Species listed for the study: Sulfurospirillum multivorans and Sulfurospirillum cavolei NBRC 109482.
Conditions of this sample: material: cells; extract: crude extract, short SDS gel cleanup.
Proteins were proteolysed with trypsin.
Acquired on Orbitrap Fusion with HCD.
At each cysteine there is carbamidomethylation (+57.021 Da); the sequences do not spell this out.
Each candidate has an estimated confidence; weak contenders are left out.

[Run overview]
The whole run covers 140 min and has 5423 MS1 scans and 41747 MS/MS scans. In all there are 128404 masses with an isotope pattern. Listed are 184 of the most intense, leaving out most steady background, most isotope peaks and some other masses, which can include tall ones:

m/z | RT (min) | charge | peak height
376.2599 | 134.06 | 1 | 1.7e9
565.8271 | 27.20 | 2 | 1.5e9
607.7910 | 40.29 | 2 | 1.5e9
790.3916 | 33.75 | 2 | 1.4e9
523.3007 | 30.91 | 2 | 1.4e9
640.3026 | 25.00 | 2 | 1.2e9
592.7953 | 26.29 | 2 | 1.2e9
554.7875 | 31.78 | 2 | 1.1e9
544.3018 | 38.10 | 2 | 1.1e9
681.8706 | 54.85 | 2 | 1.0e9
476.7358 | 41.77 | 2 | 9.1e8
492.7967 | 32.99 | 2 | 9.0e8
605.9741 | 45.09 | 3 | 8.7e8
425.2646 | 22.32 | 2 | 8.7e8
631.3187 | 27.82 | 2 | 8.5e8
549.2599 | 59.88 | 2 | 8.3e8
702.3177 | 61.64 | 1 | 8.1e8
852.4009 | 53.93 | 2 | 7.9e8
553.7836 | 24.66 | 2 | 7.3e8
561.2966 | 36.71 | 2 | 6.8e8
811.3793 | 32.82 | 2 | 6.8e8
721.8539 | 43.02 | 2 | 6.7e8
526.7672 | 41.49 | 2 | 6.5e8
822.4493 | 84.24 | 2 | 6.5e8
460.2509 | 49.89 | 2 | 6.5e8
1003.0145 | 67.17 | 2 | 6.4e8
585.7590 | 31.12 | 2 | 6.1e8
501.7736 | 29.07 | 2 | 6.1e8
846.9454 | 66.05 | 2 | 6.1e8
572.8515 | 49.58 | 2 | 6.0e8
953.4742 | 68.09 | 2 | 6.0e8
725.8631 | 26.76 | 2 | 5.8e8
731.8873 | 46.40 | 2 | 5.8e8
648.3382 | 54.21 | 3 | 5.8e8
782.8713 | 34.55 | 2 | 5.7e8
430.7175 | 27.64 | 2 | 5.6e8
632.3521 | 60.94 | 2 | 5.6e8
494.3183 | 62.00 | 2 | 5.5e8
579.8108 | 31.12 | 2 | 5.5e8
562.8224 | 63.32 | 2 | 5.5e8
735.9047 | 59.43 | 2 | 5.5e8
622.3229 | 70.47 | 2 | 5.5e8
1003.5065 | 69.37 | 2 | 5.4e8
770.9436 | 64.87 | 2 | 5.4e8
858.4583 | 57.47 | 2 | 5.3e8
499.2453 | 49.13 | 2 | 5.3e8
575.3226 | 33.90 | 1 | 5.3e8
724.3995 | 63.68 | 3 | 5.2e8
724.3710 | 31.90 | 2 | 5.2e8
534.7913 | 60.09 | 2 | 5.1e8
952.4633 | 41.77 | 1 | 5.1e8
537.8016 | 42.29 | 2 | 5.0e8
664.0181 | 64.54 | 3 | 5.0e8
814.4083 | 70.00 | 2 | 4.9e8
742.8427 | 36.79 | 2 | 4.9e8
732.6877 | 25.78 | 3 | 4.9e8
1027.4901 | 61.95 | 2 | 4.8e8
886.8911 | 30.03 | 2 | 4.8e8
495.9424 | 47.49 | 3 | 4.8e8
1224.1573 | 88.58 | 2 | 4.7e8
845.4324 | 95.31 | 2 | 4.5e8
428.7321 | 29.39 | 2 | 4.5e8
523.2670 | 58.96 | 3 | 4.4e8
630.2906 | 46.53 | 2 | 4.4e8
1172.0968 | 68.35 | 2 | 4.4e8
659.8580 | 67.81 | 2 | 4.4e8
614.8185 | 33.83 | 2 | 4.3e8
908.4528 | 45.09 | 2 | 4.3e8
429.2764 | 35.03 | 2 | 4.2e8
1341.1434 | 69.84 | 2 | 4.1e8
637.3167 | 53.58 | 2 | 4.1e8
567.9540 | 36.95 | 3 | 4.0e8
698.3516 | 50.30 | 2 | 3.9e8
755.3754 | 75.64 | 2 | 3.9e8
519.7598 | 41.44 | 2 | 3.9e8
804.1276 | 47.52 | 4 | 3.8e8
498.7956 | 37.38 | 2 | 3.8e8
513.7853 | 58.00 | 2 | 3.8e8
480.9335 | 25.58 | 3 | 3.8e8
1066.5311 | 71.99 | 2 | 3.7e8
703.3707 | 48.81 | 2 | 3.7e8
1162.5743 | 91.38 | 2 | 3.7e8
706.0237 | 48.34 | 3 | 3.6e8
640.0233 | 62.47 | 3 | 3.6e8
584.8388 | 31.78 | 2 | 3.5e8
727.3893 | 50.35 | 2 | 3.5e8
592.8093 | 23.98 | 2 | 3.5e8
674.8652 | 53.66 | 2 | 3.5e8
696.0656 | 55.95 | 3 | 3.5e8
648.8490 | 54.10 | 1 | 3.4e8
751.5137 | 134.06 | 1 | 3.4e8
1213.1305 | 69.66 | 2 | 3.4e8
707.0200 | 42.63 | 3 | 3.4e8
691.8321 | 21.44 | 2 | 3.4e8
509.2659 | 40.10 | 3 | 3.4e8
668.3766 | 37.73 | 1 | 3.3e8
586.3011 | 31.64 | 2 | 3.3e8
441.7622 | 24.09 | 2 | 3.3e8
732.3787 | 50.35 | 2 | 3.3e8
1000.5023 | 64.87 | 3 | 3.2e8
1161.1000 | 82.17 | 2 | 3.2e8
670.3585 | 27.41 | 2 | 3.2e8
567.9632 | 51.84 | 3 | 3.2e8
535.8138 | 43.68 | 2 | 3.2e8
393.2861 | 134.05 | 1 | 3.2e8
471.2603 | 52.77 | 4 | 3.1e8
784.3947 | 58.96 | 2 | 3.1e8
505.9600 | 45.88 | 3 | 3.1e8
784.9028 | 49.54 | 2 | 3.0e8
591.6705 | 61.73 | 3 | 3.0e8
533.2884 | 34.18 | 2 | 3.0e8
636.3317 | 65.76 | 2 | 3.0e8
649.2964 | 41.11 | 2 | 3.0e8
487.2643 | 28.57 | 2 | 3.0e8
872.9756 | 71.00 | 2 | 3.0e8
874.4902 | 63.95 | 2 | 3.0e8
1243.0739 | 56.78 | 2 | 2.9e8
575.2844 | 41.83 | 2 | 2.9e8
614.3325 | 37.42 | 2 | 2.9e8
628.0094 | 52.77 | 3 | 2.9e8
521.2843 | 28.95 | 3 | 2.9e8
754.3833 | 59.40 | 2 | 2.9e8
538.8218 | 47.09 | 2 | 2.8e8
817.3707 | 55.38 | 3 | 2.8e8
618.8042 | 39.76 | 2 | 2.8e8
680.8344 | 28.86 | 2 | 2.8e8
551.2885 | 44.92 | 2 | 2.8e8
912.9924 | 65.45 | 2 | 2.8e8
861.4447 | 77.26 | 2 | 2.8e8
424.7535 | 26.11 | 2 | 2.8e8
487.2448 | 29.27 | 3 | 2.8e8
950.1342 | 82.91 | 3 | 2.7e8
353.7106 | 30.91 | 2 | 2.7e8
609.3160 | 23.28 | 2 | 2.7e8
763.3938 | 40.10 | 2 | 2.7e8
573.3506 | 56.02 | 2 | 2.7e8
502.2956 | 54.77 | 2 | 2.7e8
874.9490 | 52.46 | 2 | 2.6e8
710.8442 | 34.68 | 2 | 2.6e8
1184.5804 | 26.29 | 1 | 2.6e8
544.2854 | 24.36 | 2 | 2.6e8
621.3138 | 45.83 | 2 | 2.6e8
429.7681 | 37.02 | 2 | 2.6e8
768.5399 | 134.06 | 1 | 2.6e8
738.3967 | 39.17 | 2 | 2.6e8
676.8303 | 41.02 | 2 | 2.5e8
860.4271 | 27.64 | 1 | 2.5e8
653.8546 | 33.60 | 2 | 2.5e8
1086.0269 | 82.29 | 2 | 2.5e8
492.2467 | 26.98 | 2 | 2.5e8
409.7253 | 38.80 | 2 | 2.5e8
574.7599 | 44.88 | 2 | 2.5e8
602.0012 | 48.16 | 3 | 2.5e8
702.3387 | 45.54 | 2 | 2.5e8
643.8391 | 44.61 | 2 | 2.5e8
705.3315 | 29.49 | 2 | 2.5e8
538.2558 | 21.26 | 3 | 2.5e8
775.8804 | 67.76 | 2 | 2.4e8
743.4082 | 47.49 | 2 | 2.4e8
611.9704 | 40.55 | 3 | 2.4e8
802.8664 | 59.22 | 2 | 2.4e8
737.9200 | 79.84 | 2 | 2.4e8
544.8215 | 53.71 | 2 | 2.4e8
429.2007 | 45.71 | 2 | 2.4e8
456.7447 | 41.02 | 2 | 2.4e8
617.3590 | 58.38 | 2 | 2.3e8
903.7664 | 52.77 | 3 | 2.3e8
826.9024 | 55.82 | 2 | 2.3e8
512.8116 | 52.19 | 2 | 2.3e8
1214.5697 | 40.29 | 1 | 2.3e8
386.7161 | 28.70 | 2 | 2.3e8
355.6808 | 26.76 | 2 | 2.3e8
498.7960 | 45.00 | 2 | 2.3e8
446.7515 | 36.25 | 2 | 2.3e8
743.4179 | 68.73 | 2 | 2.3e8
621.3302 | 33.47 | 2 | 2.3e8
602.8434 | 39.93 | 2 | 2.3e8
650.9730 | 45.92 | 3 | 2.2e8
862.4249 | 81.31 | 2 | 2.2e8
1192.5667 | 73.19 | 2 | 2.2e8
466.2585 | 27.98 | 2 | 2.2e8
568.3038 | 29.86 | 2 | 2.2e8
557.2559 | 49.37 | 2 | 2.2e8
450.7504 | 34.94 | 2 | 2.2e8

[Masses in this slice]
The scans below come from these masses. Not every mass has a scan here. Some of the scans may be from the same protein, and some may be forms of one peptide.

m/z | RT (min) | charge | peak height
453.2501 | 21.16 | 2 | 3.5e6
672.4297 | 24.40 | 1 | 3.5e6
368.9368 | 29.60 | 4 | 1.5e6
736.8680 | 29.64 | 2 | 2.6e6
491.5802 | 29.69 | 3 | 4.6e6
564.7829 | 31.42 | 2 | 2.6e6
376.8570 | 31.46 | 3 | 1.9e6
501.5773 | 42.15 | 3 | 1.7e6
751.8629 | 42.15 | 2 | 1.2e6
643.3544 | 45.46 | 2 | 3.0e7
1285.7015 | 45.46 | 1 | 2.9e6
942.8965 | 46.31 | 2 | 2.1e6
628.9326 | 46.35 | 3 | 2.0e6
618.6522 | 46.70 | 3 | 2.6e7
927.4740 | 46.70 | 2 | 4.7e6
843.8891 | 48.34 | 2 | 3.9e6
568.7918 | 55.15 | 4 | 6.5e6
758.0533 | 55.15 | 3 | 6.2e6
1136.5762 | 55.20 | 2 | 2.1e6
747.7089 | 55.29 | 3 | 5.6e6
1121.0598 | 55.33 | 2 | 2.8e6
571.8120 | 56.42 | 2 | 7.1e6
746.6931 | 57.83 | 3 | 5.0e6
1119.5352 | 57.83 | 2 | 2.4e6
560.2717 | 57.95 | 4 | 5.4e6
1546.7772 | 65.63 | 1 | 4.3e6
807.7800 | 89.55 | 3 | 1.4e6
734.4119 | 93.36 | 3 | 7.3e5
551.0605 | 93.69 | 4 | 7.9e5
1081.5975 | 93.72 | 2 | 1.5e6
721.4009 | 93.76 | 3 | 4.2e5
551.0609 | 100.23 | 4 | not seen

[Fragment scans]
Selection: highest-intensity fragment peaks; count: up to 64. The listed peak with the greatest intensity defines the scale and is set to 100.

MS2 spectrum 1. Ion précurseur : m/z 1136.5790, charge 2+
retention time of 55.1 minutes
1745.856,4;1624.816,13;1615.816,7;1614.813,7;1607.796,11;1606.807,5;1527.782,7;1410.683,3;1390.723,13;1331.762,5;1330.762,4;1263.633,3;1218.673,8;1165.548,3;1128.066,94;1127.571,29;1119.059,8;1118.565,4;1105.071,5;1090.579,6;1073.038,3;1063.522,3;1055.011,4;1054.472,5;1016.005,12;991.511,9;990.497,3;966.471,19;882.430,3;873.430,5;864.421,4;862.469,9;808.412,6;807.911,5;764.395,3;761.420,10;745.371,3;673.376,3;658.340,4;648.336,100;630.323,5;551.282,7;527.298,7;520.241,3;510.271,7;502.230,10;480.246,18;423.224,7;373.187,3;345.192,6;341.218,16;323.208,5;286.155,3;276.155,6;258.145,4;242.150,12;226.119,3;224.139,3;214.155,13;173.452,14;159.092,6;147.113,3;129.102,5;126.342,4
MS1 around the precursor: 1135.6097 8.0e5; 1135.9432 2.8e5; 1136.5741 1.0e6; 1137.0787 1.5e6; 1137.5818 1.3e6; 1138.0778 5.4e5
Ions assigned: 129.10 y1-H2O; 147.11 y1; 159.09 Imm-W; 214.16 a2; 224.14 b2-H2O; 226.12 PAG internal; 242.15 b2; 258.15 y2-H2O; 276.16 y2; 286.16 VW internal; 323.21 b3-H2O; 341.22 b3; 373.19 PAGF internal; 423.22 y3; 480.25 y4; 502.23 PAGFE internal; 510.27 b4-NH3; 527.30 b4; 551.28 y5; 630.32 y6-H2O; 648.34 y6; 658.34 b5; 745.37 b6; 761.42 y7; 764.40 y14^2+; 807.91 y15^2+; 808.41 y15^2+ M+1; 862.47 y8; 864.42 b7-H2O; 873.43 y16^2+; 882.43 b7; 966.47 y17^2+; 990.50 b18-NH3^2+; 991.51 y9; 1016.01 y18^2+; 1054.47 b9; 1055.01 b19-NH3^2+; 1063.52 b19^2+; 1090.58 y10; 1127.57 precursor-H2O^2+; 1128.07 precursor-NH3^2+; 1165.55 b10-NH3; 1218.67 y11; 1263.63 b11-H2O; 1390.72 y13; 1410.68 b12; 1527.78 y14; 1606.81 b14-H2O; 1607.80 b14-NH3; 1614.81 y15; 1615.82 y15 M+1; 1624.82 b14; 1745.86 y16
First choice: QIVWMSHGDKVETLPAGFEK (0.99)

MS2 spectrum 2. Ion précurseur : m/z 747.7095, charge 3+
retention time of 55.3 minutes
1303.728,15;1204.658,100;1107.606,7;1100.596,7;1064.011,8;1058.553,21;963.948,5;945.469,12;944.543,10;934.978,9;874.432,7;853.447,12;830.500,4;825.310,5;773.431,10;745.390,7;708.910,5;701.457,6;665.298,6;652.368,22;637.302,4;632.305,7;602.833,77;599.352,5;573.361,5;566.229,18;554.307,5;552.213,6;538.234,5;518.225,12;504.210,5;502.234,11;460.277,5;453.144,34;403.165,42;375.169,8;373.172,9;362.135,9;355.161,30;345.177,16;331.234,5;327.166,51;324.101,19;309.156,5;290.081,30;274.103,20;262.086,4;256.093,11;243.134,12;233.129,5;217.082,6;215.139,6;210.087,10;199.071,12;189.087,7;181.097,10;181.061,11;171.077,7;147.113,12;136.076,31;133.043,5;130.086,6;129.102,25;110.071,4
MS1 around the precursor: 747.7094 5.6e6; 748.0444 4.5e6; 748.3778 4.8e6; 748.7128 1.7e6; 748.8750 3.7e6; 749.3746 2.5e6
Ions assigned: 129.10 y1-H2O; 130.09 y1-NH3; 133.04 Imm-C(cam); 136.08 Imm-Y; 147.11 y1; 189.09 a2; 199.07 b2-H2O; 215.14 EI-CO internal; 217.08 b2; 243.13 EI internal; 256.09 b3-H2O; 262.09 CE-CO internal; 274.10 b3; 290.08 CE internal; 324.10 YC internal; 331.23 y3; 345.18 a4; 355.16 b4-H2O; 373.17 b4; 375.17 PYN internal; 403.17 CEI internal; 453.14 YCE internal; 460.28 y4; 502.23 CEIV internal; 504.21 PYNE internal; 518.23 b5-H2O; 552.21 VYCE internal; 554.31 y9^2+; 566.23 YCEI internal; 573.36 y5; 602.83 y10^2+; 632.31 PYNEK internal; 652.37 y11^2+; 701.46 y6; 708.91 y12^2+; 745.39 PYNEKI internal; 773.43 y13^2+; 825.31 b7; 830.50 y7; 853.45 y14^2+; 934.98 y15^2+; 944.54 y8; 1107.61 y9; 1204.66 y10; 1303.73 y11
First choice: ESGVYCEIVPYNEKIEAIK (0.99)

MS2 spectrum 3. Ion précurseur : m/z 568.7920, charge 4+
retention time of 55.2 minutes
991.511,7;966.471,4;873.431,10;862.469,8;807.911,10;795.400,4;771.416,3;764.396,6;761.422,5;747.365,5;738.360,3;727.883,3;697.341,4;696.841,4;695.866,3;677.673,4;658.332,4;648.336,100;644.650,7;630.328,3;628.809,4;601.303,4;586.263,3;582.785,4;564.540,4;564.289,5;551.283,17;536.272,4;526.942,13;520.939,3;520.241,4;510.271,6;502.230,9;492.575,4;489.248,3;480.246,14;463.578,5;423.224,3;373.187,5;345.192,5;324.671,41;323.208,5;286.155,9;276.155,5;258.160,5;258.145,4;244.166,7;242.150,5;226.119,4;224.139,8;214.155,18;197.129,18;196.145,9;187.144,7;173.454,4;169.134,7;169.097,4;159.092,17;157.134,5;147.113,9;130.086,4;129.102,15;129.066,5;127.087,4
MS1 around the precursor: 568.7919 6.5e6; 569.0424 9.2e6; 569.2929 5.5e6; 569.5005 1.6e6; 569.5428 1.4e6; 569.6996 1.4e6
The same neutral mass as scan 1, at another charge and at about the same time. Shared peaks include scan 1's y6, y7, y8, y9, y14^2+, y15^2+, y16^2+ and y17^2+.
Ions assigned: 129.07 AG internal; 129.10 y1-H2O; 130.09 y1-NH3; 147.11 y1; 159.09 Imm-W; 169.10 PA internal; 214.16 a2; 224.14 b2-H2O; 226.12 PAG internal; 242.15 b2; 258.15 y2-H2O; 258.16 VW-CO internal; 276.16 y2; 286.16 VW internal; 323.21 b3-H2O; 324.67 y6^2+; 373.19 PAGF internal; 423.22 y3; 480.25 y4; 502.23 PAGFE internal; 510.27 b4-NH3; 551.28 y5; 564.29 precursor-H2O^4+; 564.54 precursor-NH3^4+; 582.79 b10-H2O^2+; 630.33 y6-H2O; 644.65 y17^3+; 648.34 y6; 677.67 y18^3+; 695.87 y13^2+; 696.84 b12-H2O^2+; 697.34 b12-H2O^2+ M+1; 747.37 b13-H2O^2+; 761.42 y7; 764.40 y14^2+; 807.91 y15^2+; 862.47 y8; 873.43 y16^2+; 966.47 y17^2+; 991.51 y9
First choice: QIVWMSHGDKVETLPAGFEK (0.99)

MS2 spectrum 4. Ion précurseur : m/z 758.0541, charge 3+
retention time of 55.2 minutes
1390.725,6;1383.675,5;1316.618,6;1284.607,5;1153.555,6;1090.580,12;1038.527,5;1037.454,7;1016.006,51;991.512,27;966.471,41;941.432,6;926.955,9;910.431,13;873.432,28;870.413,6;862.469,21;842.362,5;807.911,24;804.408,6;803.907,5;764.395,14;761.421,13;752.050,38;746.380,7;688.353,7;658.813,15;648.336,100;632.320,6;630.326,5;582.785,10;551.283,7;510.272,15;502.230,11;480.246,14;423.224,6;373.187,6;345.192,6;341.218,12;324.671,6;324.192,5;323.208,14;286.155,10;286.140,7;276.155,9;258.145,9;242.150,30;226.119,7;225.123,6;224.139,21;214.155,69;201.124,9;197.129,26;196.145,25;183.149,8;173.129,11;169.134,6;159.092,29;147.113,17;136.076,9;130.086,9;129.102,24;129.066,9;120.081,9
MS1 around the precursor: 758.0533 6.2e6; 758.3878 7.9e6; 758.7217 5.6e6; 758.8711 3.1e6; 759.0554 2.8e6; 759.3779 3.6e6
Same neutral mass as scan 3, in a different charge state and at about the same time. The peaks in common include that scan's y6^2+, y7, y8, y9, y14^2+, y15^2+, y16^2+ and y17^2+.
Ions assigned: 120.08 Imm-F; 129.07 AG internal; 129.10 y1-H2O; 130.09 y1-NH3; 147.11 y1; 159.09 Imm-W; 214.16 a2; 224.14 b2-H2O; 225.12 b2-NH3; 226.12 PAG internal; 242.15 b2; 258.15 y2-H2O; 276.16 y2; 286.16 VW internal; 323.21 b3-H2O; 324.19 b3-NH3; 324.67 y6^2+; 341.22 b3; 373.19 PAGF internal; 423.22 y3; 480.25 y4; 502.23 PAGFE internal; 510.27 b4-NH3; 551.28 y5; 582.79 b10-H2O^2+; 630.33 y6-H2O; 632.32 b11-H2O^2+; 648.34 y6; 752.05 precursor-H2O^3+; 761.42 y7; 764.40 y14^2+; 803.91 b14-H2O^2+; 804.41 b14-H2O^2+ M+1; 807.91 y15^2+; 862.47 y8; 873.43 y16^2+; 966.47 y17^2+; 991.51 y9; 1016.01 y18^2+; 1037.45 b9-NH3; 1090.58 y10; 1390.73 y13
First choice: QIVWMSHGDKVETLPAGFEK (0.99)
Looks chimeric with: SLYDKWDESFVK/2 at m/z 758.87, with 201.12 b2; 910.43 y7; 1038.53 y8; 1153.56 y9; 1316.62 y10

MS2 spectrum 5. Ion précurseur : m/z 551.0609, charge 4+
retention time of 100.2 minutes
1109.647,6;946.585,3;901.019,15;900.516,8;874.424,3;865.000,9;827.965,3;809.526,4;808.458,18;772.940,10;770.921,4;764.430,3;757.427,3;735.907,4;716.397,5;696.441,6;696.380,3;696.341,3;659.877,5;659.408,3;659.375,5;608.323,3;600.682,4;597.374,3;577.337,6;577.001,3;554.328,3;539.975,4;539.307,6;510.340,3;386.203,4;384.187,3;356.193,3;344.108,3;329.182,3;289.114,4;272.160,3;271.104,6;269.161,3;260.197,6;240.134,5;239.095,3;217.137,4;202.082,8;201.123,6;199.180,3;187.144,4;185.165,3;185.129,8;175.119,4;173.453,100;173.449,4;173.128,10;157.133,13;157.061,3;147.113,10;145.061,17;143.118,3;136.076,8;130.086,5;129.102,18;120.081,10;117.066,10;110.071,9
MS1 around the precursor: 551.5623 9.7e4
Ions assigned: 110.07 Imm-H; 117.07 a2; 129.10 y1-H2O; 130.09 y1-NH3; 136.08 Imm-Y; 145.06 b2; 147.11 y1; 157.13 IA-CO internal; 173.13 SI-CO internal; 185.13 IA internal; 187.14 y3^2+; 201.12 SI internal; 202.08 b3; 260.20 y2; 271.10 b4-H2O; 272.16 SIA internal; 289.11 b4; 329.18 GSIA internal; 384.19 b5-H2O; 510.34 y4; 539.31 y14^3+; 577.00 y15^3+; 577.34 y15^3+ M+1; 597.37 y5; 600.68 y16^3+; 659.38 y11^2+; 659.88 y11^2+ M+1; 696.44 y6; 716.40 y12^2+; 764.43 y13-NH3^2+; 772.94 y13^2+; 808.46 y14^2+; 809.53 y7; 865.00 y15^2+; 900.52 y16^2+; 901.02 y16^2+ M+1; 946.59 y8; 1109.65 y9
First choice: SGGSIAIALNHAYHIVSHILK (0.99)

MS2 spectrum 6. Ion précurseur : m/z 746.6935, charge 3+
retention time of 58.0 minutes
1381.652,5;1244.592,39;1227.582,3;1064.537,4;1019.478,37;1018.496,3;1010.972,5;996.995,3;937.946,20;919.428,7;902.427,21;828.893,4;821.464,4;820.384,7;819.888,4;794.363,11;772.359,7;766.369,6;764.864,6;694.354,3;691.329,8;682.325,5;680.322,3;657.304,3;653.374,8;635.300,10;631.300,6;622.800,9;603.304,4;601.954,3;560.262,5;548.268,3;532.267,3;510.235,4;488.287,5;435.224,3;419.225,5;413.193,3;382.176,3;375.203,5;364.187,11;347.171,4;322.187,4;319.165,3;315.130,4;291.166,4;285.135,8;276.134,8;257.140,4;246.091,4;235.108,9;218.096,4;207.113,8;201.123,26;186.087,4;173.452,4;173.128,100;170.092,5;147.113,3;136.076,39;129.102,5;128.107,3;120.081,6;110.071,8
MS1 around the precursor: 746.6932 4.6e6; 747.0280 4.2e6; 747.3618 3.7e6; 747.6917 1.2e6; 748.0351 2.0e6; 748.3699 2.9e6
Ions assigned: 110.07 Imm-H; 120.08 Imm-F; 129.10 y1-H2O; 136.08 Imm-Y; 147.11 y1; 173.13 a2; 186.09 QG internal; 201.12 b2; 207.11 YA-CO internal; 235.11 YA internal; 257.14 FH-CO internal; 276.13 FQ internal; 285.14 FH internal; 291.17 y3; 315.13 EQG internal; 347.17 AFQ internal; 364.19 b3; 382.18 YAF internal; 413.19 QFH internal; 419.23 y4; 435.22 b4; 510.24 YAFQ internal; 548.27 y5; 560.26 FQFH internal; 622.80 y11^2+; 635.30 y6; 682.33 y12-H2O^2+; 691.33 y12^2+; 764.86 y13^2+; 772.36 y7; 819.89 y14-H2O^2+; 820.38 y14-NH3^2+; 828.89 y14^2+; 902.43 y15^2+; 919.43 y8; 937.95 y16^2+; 1010.97 y17-NH3^2+; 1018.50 y9; 1019.48 y17^2+; 1244.59 y11; 1381.65 y12
First choice: SIYAFQFHPEVFHSEQGSK (0.99)

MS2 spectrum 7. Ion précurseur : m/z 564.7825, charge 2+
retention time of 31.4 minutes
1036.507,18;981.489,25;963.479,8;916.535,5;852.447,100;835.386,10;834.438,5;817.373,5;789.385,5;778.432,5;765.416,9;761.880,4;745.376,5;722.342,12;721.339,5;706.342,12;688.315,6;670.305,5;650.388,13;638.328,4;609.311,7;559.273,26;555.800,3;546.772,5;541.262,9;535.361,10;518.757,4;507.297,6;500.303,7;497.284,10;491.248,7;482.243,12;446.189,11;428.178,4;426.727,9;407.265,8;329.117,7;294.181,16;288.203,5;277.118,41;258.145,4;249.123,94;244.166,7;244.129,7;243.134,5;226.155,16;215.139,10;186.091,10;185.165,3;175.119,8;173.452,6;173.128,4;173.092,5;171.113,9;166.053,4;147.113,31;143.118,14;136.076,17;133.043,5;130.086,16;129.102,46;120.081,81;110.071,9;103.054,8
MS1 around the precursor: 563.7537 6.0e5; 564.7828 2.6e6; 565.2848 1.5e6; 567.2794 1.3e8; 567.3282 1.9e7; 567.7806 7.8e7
Ions assigned: 120.08 Imm-F; 129.10 y1-H2O; 130.09 y1-NH3; 147.11 y1; 244.13 DK internal; 249.12 a2; 277.12 b2; 294.18 y2; 407.27 y3; 426.73 y7^2+; 446.19 SDDK internal; 482.24 y8-H2O^2+; 491.25 y8^2+; 535.36 y4; 650.39 y5; 765.42 y6; 817.37 b7-H2O; 834.44 y7-H2O; 835.39 b7; 852.45 y7; 963.48 y8-H2O; 981.49 y8
First choice: FESDDKIFK (0.99)

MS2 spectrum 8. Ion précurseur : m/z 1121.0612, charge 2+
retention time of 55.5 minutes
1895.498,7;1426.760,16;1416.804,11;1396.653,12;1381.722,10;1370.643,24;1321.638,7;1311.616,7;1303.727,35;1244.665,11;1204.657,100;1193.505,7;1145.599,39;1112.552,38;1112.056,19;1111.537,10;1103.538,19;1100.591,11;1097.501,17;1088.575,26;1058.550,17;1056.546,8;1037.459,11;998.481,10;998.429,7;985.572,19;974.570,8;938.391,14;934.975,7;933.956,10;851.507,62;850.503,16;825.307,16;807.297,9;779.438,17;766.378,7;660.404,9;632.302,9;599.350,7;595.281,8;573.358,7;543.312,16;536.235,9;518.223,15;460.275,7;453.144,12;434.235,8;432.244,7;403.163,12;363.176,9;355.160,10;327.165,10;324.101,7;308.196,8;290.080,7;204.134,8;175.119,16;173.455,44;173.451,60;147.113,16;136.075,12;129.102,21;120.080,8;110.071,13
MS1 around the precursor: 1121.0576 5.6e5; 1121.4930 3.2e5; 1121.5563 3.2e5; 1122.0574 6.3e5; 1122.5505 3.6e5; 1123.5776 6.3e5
The same neutral mass as scan 2, in a different charge state and at about the same time. Recurring here: that scan's b7, y1, y4, y5, y10, y11 and y15^2+.
Ions assigned: 129.10 y1-H2O; 136.08 Imm-Y; 147.11 y1; 355.16 b4-H2O; 403.16 CEI internal; 453.14 YCE internal; 460.28 y4; 518.22 b5-H2O; 536.24 b5; 573.36 y5; 632.30 PYNEK internal; 807.30 b7-H2O; 825.31 b7; 934.98 y15^2+; 938.39 b8; 1037.46 b9; 1112.06 precursor-H2O^2+; 1112.55 precursor-NH3^2+; 1204.66 y10; 1303.73 y11; 1416.80 y12
First choice: ESGVYCEIVPYNEKIEAIK (0.99)

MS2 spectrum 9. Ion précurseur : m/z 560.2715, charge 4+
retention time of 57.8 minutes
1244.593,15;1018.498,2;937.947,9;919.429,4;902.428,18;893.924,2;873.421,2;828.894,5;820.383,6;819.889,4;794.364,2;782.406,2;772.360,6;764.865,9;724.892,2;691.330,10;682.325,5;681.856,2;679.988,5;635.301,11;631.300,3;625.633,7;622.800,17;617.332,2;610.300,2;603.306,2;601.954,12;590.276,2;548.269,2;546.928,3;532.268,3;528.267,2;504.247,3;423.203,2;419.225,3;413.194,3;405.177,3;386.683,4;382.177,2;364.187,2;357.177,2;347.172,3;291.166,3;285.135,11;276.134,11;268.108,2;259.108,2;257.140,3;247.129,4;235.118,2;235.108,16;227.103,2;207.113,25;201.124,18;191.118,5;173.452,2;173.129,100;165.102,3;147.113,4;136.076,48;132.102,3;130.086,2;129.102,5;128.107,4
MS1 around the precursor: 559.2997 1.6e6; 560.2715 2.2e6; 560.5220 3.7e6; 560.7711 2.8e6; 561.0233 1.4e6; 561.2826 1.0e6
Same neutral mass as scan 6, in a different charge state and at about the same time. Recurring here: that scan's y9, y11, y11^2+, y12^2+, y13^2+, y14^2+, y15^2+ and y16^2+.
Ions assigned: 129.10 y1-H2O; 130.09 y1-NH3; 136.08 Imm-Y; 147.11 y1; 173.13 a2; 201.12 b2; 207.11 YA-CO internal; 227.10 PE internal; 235.11 YA internal; 235.12 HP internal; 257.14 FH-CO internal; 276.13 FQ internal; 285.14 FH internal; 291.17 y3; 347.17 AFQ internal; 364.19 b3; 382.18 YAF internal; 386.68 y7^2+; 413.19 QFH internal; 419.23 y4; 423.20 FQF internal; 548.27 y5; 601.95 y15^3+; 610.30 PEVFH internal; 622.80 y11^2+; 625.63 y16^3+; 635.30 y6; 679.99 y17^3+; 682.33 y12-H2O^2+; 691.33 y12^2+; 764.87 y13^2+; 772.36 y7; 819.89 y14-H2O^2+; 820.38 y14-NH3^2+; 828.89 y14^2+; 902.43 y15^2+; 919.43 y8; 937.95 y16^2+; 1018.50 y9; 1244.59 y11
First choice: SIYAFQFHPEVFHSEQGSK (0.99)

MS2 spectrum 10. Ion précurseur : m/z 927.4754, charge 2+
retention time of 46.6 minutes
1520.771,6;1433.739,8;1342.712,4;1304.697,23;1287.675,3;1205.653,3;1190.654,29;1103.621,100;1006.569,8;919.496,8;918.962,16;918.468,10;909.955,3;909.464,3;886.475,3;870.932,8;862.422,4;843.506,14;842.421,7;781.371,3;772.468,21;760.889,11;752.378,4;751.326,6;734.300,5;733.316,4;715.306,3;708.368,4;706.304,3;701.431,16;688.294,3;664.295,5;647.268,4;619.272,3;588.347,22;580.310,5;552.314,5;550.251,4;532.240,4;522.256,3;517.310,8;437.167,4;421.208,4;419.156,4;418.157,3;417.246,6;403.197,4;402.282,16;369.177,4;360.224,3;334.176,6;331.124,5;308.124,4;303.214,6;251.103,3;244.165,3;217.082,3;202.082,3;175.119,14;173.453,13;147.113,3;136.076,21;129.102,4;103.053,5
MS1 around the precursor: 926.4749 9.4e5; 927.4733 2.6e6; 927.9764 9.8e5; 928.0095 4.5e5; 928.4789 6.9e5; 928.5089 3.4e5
Ions assigned: 136.08 Imm-Y; 175.12 y1; 202.08 NS internal; 217.08 SE internal; 251.10 YS internal; 303.21 y2; 308.12 GYS internal; 331.12 SEN internal; 334.18 b3; 402.28 y3; 403.20 b4-H2O; 418.16 SENS internal; 421.21 b4; 437.17 GYSE internal; 517.31 y4; 522.26 a5; 532.24 b5-H2O; 550.25 b5; 552.31 y10^2+; 588.35 y5; 647.27 b6-NH3; 664.30 b6; 701.43 y6; 708.37 y13-H2O^2+; 733.32 b7-H2O; 734.30 b7-NH3; 751.33 b7; 752.38 y14-NH3^2+; 760.89 y14^2+; 772.47 y7; 842.42 y15^2+; 843.51 y8; 862.42 y16-NH3^2+; 870.93 y16^2+; 918.47 precursor-H2O^2+; 918.96 precursor-NH3^2+; 1006.57 y9; 1103.62 y10; 1190.65 y11; 1287.68 y12-NH3; 1304.70 y12; 1433.74 y13; 1520.77 y14
First choice: IGYSENSPYAAIADVKR (0.99)

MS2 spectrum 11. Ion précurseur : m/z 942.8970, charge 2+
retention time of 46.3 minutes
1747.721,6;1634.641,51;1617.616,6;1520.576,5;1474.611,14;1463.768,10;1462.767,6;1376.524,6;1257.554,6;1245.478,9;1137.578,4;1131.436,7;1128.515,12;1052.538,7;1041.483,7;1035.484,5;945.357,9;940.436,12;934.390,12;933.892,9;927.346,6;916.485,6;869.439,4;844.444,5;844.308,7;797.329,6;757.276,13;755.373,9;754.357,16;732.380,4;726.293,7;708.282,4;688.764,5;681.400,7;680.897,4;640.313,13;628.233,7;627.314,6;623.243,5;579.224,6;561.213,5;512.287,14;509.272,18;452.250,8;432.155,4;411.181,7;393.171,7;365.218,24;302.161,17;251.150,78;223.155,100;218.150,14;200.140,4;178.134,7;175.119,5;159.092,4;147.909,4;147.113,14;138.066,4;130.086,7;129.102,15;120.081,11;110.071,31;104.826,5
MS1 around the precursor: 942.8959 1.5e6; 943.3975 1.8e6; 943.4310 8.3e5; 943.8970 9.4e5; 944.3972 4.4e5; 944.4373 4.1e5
Ions assigned: 110.07 Imm-H; 120.08 Imm-F; 129.10 y1-H2O; 130.09 y1-NH3; 147.11 y1; 159.09 Imm-W; 200.14 y2-H2O; 218.15 y2; 223.16 a2; 251.15 b2; 365.22 y3; 393.17 b3-H2O; 411.18 b3; 452.25 y4; 509.27 y5; 623.24 b10^2+; 628.23 b5; 640.31 y6; 688.76 b11^2+; 754.36 y7; 757.28 b6; 844.31 b7; 927.35 b8-H2O; 933.89 precursor-H2O^2+; 934.39 precursor-NH3^2+; 940.44 y8; 945.36 b8; 1041.48 y9; 1128.52 y10; 1131.44 b9; 1245.48 b10; 1257.55 y11; 1376.52 b11; 1474.61 y13; 1520.58 b13; 1617.62 y14-NH3; 1634.64 y14; 1747.72 y15
First choice: HICGCESTWNMGSFAK (0.99)

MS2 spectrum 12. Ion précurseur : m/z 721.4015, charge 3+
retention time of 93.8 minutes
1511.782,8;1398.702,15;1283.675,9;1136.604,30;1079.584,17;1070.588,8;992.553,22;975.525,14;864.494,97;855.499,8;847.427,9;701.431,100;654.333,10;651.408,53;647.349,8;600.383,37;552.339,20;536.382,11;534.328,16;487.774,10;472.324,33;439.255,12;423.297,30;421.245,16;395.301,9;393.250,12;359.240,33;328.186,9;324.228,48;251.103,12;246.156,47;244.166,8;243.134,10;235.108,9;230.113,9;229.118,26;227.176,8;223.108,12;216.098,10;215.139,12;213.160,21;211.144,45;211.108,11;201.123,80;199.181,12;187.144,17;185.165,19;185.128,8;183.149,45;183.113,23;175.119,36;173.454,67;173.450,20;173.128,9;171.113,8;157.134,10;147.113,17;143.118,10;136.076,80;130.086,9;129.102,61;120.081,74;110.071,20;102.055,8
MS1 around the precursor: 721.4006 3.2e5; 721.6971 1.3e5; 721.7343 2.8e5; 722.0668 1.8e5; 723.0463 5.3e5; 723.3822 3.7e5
Ions assigned: 102.06 a1; 120.08 Imm-F; 136.08 Imm-Y; 157.13 IA-CO internal; 175.12 y1; 183.15 PI-CO internal; 185.13 IA internal; 185.17 LV-CO internal; 199.18 IL-CO internal; 201.12 a2; 211.11 b2-H2O; 211.14 PI internal; 213.16 LV internal; 216.10 SQ internal; 227.18 IL internal; 229.12 b2; 230.11 TQ internal; 246.16 y2; 324.23 PIL internal; 328.19 VLD internal; 359.24 y3; 421.25 b4-H2O; 423.30 VPIL internal; 439.26 b4; 472.32 y4; 487.77 y8-H2O^2+; 534.33 b5-H2O; 536.38 PILVL internal; 552.34 b5; 600.38 y5; 651.41 b6; 701.43 y6; 864.49 y7; 975.53 y8-NH3; 992.55 y8; 1079.58 y9; 1136.60 y10; 1283.68 y11; 1398.70 y12; 1511.78 y13
First choice: EVPILVLDFGSQYTQLIAR (0.70); or EVPLLVLDFGSQYTQLIAR (0.30)

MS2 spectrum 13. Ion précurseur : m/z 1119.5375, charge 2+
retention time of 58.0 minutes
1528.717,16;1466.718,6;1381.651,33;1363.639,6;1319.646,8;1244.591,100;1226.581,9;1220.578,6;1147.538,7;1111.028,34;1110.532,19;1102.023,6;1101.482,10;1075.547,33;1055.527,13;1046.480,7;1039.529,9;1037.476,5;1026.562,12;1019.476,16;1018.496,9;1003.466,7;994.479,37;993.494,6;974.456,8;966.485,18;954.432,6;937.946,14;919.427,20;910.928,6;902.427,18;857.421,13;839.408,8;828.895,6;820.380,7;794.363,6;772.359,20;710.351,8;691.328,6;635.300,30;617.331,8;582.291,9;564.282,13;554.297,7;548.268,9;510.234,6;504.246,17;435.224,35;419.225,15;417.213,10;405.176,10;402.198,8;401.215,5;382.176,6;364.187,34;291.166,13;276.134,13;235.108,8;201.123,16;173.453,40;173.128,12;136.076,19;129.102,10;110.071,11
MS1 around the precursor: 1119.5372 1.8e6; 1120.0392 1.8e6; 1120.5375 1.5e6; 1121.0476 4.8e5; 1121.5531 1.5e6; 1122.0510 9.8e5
Same neutral mass as scan 6, at another charge and at about the same time. Shared peaks include that scan's y9, y11, y12, y12^2+, y14^2+, y15^2+, y16^2+ and y17^2+.
Ions assigned: 110.07 Imm-H; 129.10 y1-H2O; 136.08 Imm-Y; 173.13 a2; 201.12 b2; 235.11 YA internal; 276.13 FQ internal; 291.17 y3; 364.19 b3; 382.18 YAF internal; 401.22 y4-H2O; 402.20 y4-NH3; 417.21 b4-H2O; 419.23 y4; 435.22 b4; 510.23 YAFQ internal; 548.27 y5; 554.30 a5; 564.28 b5-H2O; 582.29 b5; 635.30 y6; 691.33 y12^2+; 710.35 b6; 772.36 y7; 820.38 y14-NH3^2+; 828.90 y14^2+; 839.41 b7-H2O; 857.42 b7; 902.43 y15^2+; 919.43 y8; 937.95 y16^2+; 966.49 a8; 974.46 b16^2+; 994.48 b8; 1018.50 y9; 1019.48 y17^2+; 1037.48 b18-H2O^2+; 1046.48 b18^2+; 1110.53 precursor-H2O^2+; 1111.03 precursor-NH3^2+; 1147.54 y10; 1220.58 b10; 1226.58 y11-H2O; 1244.59 y11; 1319.65 b11; 1363.64 y12-H2O; 1381.65 y12; 1466.72 b12; 1528.72 y13
First choice: SIYAFQFHPEVFHSEQGSK (0.99)

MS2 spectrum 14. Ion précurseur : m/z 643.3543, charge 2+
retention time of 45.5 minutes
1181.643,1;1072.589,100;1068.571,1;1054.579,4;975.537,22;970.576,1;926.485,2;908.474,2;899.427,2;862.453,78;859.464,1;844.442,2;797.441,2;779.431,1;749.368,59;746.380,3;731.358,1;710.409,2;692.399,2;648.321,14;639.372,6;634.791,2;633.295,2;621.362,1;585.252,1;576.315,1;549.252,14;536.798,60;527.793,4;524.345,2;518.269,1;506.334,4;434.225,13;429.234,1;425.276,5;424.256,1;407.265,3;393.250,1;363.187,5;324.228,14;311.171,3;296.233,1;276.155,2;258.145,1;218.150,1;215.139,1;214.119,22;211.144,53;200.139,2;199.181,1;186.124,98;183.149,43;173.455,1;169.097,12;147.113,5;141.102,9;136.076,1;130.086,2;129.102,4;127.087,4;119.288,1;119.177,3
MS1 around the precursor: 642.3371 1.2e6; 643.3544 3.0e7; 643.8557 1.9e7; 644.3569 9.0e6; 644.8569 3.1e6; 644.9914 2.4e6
Ions assigned: 129.10 y1-H2O; 130.09 y1-NH3; 147.11 y1; 183.15 PL-CO internal; 186.12 a2; 211.14 PL internal; 214.12 b2; 215.14 IT internal; 258.15 y2-H2O; 276.16 y2; 311.17 b3; 324.23 PLI internal; 363.19 y3; 424.26 b4; 425.28 PLIT internal; 429.23 ITVD internal; 434.23 y4; 524.35 PLITV internal; 527.79 y10-H2O^2+; 536.80 y10^2+; 549.25 y5; 621.36 b6-NH3; 639.37 PLITVD internal; 648.32 y6; 731.36 y7-H2O; 749.37 y7; 844.44 y8-H2O; 862.45 y8; 975.54 y9; 1054.58 y10-H2O; 1072.59 y10
First choice: NVPLITVDASEK (0.99)

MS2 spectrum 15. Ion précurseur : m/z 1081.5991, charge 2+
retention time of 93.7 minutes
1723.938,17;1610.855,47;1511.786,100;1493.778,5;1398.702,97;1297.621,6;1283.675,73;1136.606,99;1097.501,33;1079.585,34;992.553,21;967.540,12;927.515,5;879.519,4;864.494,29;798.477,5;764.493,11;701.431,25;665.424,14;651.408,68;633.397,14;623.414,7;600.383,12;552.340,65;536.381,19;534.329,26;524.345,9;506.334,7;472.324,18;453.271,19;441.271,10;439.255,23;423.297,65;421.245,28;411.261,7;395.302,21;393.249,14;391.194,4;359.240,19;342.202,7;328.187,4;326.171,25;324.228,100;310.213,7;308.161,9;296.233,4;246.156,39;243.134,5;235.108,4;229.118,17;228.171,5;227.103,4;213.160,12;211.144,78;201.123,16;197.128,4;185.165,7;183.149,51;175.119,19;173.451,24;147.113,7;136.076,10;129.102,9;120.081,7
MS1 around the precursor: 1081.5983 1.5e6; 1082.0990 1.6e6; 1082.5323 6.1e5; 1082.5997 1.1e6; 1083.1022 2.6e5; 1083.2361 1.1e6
Ions assigned: 120.08 Imm-F; 136.08 Imm-Y; 175.12 y1; 183.15 PI-CO internal; 185.17 LV-CO internal; 197.13 VP internal; 201.12 a2; 211.14 PI internal; 213.16 LV internal; 229.12 b2; 246.16 y2; 308.16 b3-H2O; 310.21 VPI internal; 324.23 PIL internal; 326.17 b3; 328.19 VLD internal; 359.24 y3; 411.26 a4; 421.25 b4-H2O; 423.30 VPIL internal; 439.26 b4; 441.27 LVLD internal; 472.32 y4; 524.35 a5; 534.33 b5-H2O; 536.38 PILVL internal; 552.34 b5; 600.38 y5; 623.41 a6; 633.40 b6-H2O; 651.41 b6; 701.43 y6; 764.49 b7; 864.49 y7; 879.52 b8; 967.54 y17^2+; 992.55 y8; 1079.59 y9; 1136.61 y10; 1283.68 y11; 1398.70 y12; 1493.78 y13-H2O; 1511.79 y13; 1610.86 y14; 1723.94 y15
First choice: EVPILVLDFGSQYTQLIAR (0.70); or EVPLLVLDFGSQYTQLIAR (0.30)

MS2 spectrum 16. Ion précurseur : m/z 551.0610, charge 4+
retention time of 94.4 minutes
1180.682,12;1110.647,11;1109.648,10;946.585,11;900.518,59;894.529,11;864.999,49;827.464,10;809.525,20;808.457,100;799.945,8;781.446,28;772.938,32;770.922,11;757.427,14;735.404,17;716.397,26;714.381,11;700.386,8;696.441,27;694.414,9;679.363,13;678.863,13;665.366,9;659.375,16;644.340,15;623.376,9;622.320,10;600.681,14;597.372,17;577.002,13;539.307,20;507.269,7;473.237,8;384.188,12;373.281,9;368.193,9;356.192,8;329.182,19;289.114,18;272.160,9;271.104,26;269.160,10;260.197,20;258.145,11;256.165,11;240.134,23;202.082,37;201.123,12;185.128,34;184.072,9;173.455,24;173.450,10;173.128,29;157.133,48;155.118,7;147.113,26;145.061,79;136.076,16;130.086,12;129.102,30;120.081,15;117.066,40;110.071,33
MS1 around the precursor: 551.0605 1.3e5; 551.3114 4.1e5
Same precursor as scan 5, but 6 min earlier. Recurring here: that scan's y12^2+, y13^2+, y14^2+, y14^3+, y15^2+, y15^3+, y16^2+ and y16^3+.
Ions assigned: 110.07 Imm-H; 117.07 a2; 129.10 y1-H2O; 130.09 y1-NH3; 136.08 Imm-Y; 145.06 b2; 147.11 y1; 157.13 IA-CO internal; 173.13 SI-CO internal; 184.07 b3-H2O; 185.13 IA internal; 201.12 SI internal; 202.08 b3; 240.13 GSI-H2O internal; 256.17 AIA internal; 258.15 GSI internal; 260.20 y2; 271.10 b4-H2O; 272.16 SIA internal; 289.11 b4; 329.18 GSIA internal; 373.28 y3; 384.19 b5-H2O; 473.24 b6; 539.31 y14^3+; 577.00 y15^3+; 597.37 y5; 600.68 y16^3+; 659.38 y11^2+; 696.44 y6; 716.40 y12^2+; 772.94 y13^2+; 799.95 y14-NH3^2+; 808.46 y14^2+; 809.53 y7; 865.00 y15^2+; 900.52 y16^2+; 946.59 y8; 1109.65 y9; 1110.65 y9 M+1; 1180.68 y10
First choice: SGGSIAIALNHAYHIVSHILK (0.99)

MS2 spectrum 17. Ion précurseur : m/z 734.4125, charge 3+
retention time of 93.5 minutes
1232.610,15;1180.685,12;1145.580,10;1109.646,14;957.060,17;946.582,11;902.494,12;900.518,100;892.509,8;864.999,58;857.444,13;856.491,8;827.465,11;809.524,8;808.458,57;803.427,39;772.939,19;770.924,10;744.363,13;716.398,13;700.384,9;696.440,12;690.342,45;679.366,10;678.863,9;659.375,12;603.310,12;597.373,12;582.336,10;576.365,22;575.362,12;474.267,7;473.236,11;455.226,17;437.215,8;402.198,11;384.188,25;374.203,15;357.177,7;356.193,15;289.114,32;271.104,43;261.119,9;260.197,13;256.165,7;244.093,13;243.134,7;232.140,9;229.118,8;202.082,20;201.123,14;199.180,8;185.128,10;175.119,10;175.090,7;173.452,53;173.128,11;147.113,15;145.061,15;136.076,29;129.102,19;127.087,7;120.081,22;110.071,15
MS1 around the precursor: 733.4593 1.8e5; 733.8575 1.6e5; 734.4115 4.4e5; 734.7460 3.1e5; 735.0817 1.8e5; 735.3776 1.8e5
The same neutral mass as scan 16, in a different charge state. Shared peaks include scan 16's y9, y10, y11^2+, y12^2+, y13^2+, y14^2+, y15^2+ and y16^2+.
Ions assigned: 110.07 Imm-H; 129.10 y1-H2O; 136.08 Imm-Y; 145.06 b2; 147.11 y1; 173.13 SI-CO internal; 185.13 IA internal; 201.12 SI internal; 202.08 b3; 256.17 AIA internal; 260.20 y2; 261.12 a4; 271.10 b4-H2O; 289.11 b4; 374.20 a5; 384.19 b5-H2O; 402.20 b5; 455.23 b6-H2O; 473.24 b6; 582.34 y10-NH3^2+; 597.37 y5; 659.38 y11^2+; 696.44 y6; 716.40 y12^2+; 772.94 y13^2+; 808.46 y14^2+; 809.52 y7; 856.49 y15-NH3^2+; 865.00 y15^2+; 900.52 y16^2+; 946.58 y8; 957.06 y17^2+; 1109.65 y9; 1180.69 y10
First choice: SGGSIAIALNHAYHIVSHILK (0.99)

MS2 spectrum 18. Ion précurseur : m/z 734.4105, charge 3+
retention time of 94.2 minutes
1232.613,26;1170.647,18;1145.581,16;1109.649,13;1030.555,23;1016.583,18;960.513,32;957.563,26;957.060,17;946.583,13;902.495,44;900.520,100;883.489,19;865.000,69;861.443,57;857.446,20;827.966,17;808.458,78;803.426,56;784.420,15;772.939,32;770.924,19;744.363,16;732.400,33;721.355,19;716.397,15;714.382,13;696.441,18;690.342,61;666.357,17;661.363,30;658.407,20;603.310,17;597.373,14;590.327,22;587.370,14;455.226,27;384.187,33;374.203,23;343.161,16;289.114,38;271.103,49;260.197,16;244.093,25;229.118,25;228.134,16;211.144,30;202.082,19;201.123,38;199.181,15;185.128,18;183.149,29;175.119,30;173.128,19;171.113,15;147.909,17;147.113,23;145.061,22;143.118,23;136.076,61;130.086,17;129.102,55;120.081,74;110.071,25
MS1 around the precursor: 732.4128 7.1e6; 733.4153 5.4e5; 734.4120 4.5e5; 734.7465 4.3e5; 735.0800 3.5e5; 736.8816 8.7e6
Same neutral mass as scan 5, in a different charge state, but 6 min earlier. Recurring here: that scan's y6, y8, y9, y12^2+, y13^2+, y14^2+, y15^2+ and y16^2+.
Ions assigned: 110.07 Imm-H; 129.10 y1-H2O; 130.09 y1-NH3; 136.08 Imm-Y; 145.06 b2; 147.11 y1; 202.08 b3; 260.20 y2; 271.10 b4-H2O; 289.11 b4; 384.19 b5-H2O; 455.23 b6-H2O; 597.37 y5; 696.44 y6; 716.40 y12^2+; 772.94 y13^2+; 808.46 y14^2+; 865.00 y15^2+; 900.52 y16^2+; 946.58 y8; 957.06 y17^2+; 957.56 y17^2+ M+1; 1109.65 y9
First choice: SGGSIAIALNHAYHIVSHILK (0.99)

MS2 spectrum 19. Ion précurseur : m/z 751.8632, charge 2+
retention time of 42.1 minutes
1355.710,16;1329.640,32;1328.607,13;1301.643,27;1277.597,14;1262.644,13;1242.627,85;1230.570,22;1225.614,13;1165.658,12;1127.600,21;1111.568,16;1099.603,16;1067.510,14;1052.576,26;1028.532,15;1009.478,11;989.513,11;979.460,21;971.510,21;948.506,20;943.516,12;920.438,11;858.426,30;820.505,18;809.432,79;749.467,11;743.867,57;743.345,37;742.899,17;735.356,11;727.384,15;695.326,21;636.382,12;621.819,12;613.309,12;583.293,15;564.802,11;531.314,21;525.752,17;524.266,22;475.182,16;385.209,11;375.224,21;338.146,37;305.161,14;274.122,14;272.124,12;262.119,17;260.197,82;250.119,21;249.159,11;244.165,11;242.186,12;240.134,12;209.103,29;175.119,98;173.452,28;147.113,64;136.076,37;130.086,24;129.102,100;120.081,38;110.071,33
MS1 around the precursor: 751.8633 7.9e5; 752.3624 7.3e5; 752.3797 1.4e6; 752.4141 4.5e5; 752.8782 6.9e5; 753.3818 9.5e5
Ions assigned: 110.07 Imm-H; 120.08 Imm-F; 175.12 y1; 209.10 b2; 305.16 y2-NH3; 338.15 b3; 524.27 y4; 525.75 b9^2+; 583.29 y9^2+; 735.36 y6-NH3; 743.35 precursor-NH3^2+; 979.46 b8; 1009.48 y8; 1277.60 y10-NH3; 1328.61 b11
First choice: AHEREQVEAMFR (0.99)

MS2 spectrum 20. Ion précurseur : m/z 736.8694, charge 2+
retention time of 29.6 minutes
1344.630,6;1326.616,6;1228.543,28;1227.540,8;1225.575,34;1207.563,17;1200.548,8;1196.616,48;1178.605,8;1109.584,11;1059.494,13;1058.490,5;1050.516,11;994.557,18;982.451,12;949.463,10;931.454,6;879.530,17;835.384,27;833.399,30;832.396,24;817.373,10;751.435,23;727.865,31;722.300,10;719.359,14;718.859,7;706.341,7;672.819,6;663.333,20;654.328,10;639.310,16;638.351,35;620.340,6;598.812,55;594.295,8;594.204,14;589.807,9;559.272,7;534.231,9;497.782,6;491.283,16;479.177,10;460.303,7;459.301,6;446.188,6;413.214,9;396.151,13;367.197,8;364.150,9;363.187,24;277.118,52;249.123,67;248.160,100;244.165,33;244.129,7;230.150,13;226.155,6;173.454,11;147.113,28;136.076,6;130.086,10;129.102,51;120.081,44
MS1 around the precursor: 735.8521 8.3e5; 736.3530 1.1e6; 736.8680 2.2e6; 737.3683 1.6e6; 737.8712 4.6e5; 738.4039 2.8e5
Against scan 7, the neutral mass is about 344.17 Da heavier. Recurring here: scan 7's b2, b7 and y1. Moved by the same mass: scan 7's y2 to 638.35 (y5 here), y3 to 751.44 (y6 here), y4 to 879.53 (y7 here), y5 to 994.56 (y8 here), y6 to 1109.58 (y9 here).
Ions assigned: 120.08 Imm-F; 129.10 y1-H2O; 130.09 y1-NH3; 147.11 y1; 230.15 y2-H2O; 244.13 DK internal; 248.16 y2; 249.12 a2; 277.12 b2; 363.19 y3; 364.15 b3; 446.19 SDDK internal; 479.18 b4; 491.28 y4; 497.78 y8^2+; 589.81 y10-H2O^2+; 594.20 b5; 598.81 y10^2+; 620.34 y5-H2O; 638.35 y5; 654.33 y11-H2O^2+; 663.33 y11^2+; 722.30 b6; 727.87 precursor-H2O^2+; 751.44 y6; 817.37 b7-H2O; 835.38 b7; 879.53 y7; 982.45 b8; 994.56 y8; 1109.58 y9; 1178.61 y10-H2O; 1196.62 y10; 1207.56 b10-H2O; 1225.58 b10; 1326.62 b11
First choice: FESDDKIFKDTK (0.99)

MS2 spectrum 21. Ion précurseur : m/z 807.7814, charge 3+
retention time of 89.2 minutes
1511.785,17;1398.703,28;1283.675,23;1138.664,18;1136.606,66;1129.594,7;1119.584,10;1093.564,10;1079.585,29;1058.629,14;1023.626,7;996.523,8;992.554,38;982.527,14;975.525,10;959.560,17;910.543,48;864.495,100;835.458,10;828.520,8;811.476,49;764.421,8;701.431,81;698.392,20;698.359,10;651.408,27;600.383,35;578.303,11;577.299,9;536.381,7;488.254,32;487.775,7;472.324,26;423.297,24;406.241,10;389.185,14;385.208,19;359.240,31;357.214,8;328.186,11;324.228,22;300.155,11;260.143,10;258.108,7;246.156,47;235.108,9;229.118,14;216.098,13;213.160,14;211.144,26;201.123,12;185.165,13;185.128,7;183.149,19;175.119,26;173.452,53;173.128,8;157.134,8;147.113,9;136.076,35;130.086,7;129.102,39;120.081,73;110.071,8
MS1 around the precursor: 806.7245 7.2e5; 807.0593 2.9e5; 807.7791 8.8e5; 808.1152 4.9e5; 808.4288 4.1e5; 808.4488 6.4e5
Ions assigned: 120.08 Imm-F; 136.08 Imm-Y; 157.13 IA-CO internal; 175.12 y1; 183.15 PI-CO internal; 185.13 IA internal; 185.17 LV-CO internal; 201.12 EV-CO internal; 211.14 PI internal; 213.16 LV internal; 216.10 SQ internal; 229.12 EV internal; 246.16 y2; 260.14 b2; 324.23 PIL internal; 328.19 VLD internal; 357.21 KEV internal; 359.24 y3; 389.19 b3; 406.24 b7^2+; 423.30 VPIL internal; 472.32 y4; 487.78 y8-H2O^2+; 488.25 b4; 536.38 PILVL internal; 600.38 y5; 651.41 PILVLD internal; 698.39 b6; 701.43 y6; 811.48 b7; 864.50 y7; 910.54 b8; 975.53 y8-NH3; 992.55 y8; 1023.63 b9; 1079.59 y9; 1119.58 y10-NH3; 1136.61 y10; 1138.66 b10; 1283.68 y11; 1398.70 y12; 1511.79 y13
First choice: MKEVPILVLDFGSQYTQLIAR (0.70); or MKEVPLLVLDFGSQYTQLIAR (0.30)

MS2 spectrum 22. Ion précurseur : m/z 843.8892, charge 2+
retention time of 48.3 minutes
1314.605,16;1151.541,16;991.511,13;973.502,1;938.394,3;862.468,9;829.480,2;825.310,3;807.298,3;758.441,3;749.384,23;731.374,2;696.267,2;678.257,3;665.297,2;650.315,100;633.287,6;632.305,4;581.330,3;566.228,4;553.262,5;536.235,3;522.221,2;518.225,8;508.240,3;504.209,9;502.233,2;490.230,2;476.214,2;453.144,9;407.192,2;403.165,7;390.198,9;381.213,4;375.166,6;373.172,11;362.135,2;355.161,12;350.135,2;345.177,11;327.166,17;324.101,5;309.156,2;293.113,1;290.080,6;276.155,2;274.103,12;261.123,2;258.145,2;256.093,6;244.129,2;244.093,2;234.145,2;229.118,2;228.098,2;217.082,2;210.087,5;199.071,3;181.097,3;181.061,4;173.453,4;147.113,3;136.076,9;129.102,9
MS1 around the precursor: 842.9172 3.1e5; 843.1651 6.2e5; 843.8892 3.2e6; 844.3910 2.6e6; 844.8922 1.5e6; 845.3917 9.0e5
Relative to scan 2, the neutral mass is about 554.34 Da lighter. The peaks in common include that scan's b2, b3, b4, b7 and y1. Moved by the same mass: scan 2's y7 to 276.16 (y2 here), y8 to 390.20 (y3 here), y9 to 553.26 (y4 here), y10 to 650.32 (y5 here), y11 to 749.38 (y6 here).
Ions assigned: 129.10 y1-H2O; 136.08 Imm-Y; 147.11 y1; 199.07 b2-H2O; 217.08 b2; 244.09 NE internal; 244.13 SGV internal; 256.09 b3-H2O; 258.15 y2-H2O; 261.12 PY internal; 274.10 b3; 276.16 y2; 290.08 CE internal; 324.10 YC internal; 345.18 a4; 355.16 b4-H2O; 373.17 b4; 375.17 PYN internal; 390.20 y3; 403.17 CEI internal; 407.19 SGVY internal; 453.14 YCE internal; 502.23 CEIV internal; 504.21 PYNE internal; 508.24 a5; 518.23 b5-H2O; 536.24 b5; 553.26 y4; 566.23 YCEI internal; 632.31 y5-H2O; 633.29 y5-NH3; 650.32 y5; 678.26 b6-H2O; 696.27 b6; 731.37 y6-H2O; 749.38 y6; 807.30 b7-H2O; 825.31 b7; 862.47 y7; 938.39 b8; 973.50 y8-H2O; 991.51 y8; 1151.54 y9; 1314.61 y10
First choice: ESGVYCEIVPYNEK (0.99)

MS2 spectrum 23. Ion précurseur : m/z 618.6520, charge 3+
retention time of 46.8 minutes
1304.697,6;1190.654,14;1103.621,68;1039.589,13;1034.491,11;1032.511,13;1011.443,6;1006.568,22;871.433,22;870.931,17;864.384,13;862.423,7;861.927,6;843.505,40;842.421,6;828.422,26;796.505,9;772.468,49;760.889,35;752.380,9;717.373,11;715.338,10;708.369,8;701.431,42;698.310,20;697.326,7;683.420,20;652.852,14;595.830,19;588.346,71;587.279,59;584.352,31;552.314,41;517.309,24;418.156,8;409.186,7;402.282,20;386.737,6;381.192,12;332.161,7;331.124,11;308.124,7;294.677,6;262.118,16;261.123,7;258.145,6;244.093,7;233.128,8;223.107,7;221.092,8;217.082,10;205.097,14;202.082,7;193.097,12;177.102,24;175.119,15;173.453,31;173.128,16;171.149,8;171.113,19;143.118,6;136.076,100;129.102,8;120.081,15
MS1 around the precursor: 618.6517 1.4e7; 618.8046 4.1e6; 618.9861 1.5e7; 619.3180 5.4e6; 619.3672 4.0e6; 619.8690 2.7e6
The same neutral mass as scan 10, at another charge and at about the same time. Shared peaks include that scan's y9, y10, y10^2+, y11, y12, y14^2+, y15^2+ and y16^2+.
Ions assigned: 136.08 Imm-Y; 143.12 a2; 171.11 b2; 175.12 y1; 193.10 GY-CO internal; 202.08 NS internal; 217.08 SE internal; 221.09 GY internal; 233.13 PY-CO internal; 244.09 EN internal; 261.12 PY internal; 294.68 y5^2+; 308.12 GYS internal; 331.12 SEN internal; 332.16 PYA internal; 386.74 y7^2+; 402.28 y3; 418.16 SENS internal; 517.31 y4; 552.31 y10^2+; 588.35 y5; 595.83 y11^2+; 652.85 y12^2+; 683.42 y6-H2O; 701.43 y6; 708.37 y13-H2O^2+; 717.37 y13^2+; 752.38 y14-NH3^2+; 760.89 y14^2+; 772.47 y7; 842.42 y15^2+; 843.51 y8; 861.93 y16-H2O^2+; 862.42 y16-NH3^2+; 870.93 y16^2+; 871.43 y16^2+ M+1; 1006.57 y9; 1011.44 b9; 1103.62 y10; 1190.65 y11; 1304.70 y12
First choice: IGYSENSPYAAIADVKR (0.99)
Looks chimeric with: GFGFIQPNDGGK/2 at m/z 618.80, with 205.10 b2; 262.12 b3; 409.19 b4; 587.28 y6; 715.34 y7; 828.42 y8; 1032.51 y10

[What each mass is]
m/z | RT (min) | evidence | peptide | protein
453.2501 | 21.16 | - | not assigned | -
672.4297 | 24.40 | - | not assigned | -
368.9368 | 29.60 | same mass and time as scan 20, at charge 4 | FESDDKIFKDTK | guaA
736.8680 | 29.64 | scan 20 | FESDDKIFKDTK | guaA
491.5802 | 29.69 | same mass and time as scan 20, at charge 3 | FESDDKIFKDTK | guaA
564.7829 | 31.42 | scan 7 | FESDDKIFK | guaA
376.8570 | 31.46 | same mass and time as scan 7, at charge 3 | FESDDKIFK | guaA
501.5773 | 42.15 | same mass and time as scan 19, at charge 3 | AHEREQVEAMFR | guaA
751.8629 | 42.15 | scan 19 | AHEREQVEAMFR | guaA
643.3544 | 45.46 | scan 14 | NVPLITVDASEK | guaA
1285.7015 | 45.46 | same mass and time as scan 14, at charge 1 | NVPLITVDASEK | guaA
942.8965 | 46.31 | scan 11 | HICGCESTWNMGSFAK | guaA
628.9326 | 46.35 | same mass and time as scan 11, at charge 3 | HICGCESTWNMGSFAK | guaA
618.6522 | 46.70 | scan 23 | IGYSENSPYAAIADVKR | guaA
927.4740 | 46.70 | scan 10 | IGYSENSPYAAIADVKR | guaA
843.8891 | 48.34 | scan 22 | ESGVYCEIVPYNEK | guaA
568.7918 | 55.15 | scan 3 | QIVWMSHGDKVETLPAGFEK | guaA
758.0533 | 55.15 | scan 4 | QIVWMSHGDKVETLPAGFEK | guaA
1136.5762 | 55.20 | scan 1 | QIVWMSHGDKVETLPAGFEK | guaA
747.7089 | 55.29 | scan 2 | ESGVYCEIVPYNEKIEAIK | guaA
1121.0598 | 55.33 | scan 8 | ESGVYCEIVPYNEKIEAIK | guaA
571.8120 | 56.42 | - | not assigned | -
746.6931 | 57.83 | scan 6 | SIYAFQFHPEVFHSEQGSK | guaA
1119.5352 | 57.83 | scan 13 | SIYAFQFHPEVFHSEQGSK | guaA
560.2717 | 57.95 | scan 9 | SIYAFQFHPEVFHSEQGSK | guaA
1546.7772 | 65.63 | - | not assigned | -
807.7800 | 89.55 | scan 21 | MKEVPILVLDFGSQYTQLIAR (I or L uncertain) | guaA
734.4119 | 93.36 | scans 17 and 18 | SGGSIAIALNHAYHIVSHILK | Thioredoxin reductase (A0AA86ANX5)
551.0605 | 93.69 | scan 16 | SGGSIAIALNHAYHIVSHILK | Thioredoxin reductase (A0AA86ANX5)
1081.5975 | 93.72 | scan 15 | EVPILVLDFGSQYTQLIAR (I or L uncertain) | guaA
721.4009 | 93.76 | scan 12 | EVPILVLDFGSQYTQLIAR (I or L uncertain) | guaA
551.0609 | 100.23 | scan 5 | SGGSIAIALNHAYHIVSHILK | Thioredoxin reductase (A0AA86ANX5)

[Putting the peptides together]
- Scans 1, 2, 3, 4, 6, 7, 8, 9, 10, 11, 12, 13, 14, 15, 19, 20, 21, 22 and 23: 12 peptides of GMP synthase [glutamine-hydrolyzing] (guaA, A0AA86AM51). These scans cover residues 1-21, 25-43, 111-122, 125-180, 188-203, 255-266 and 269-280 of its 511 residues.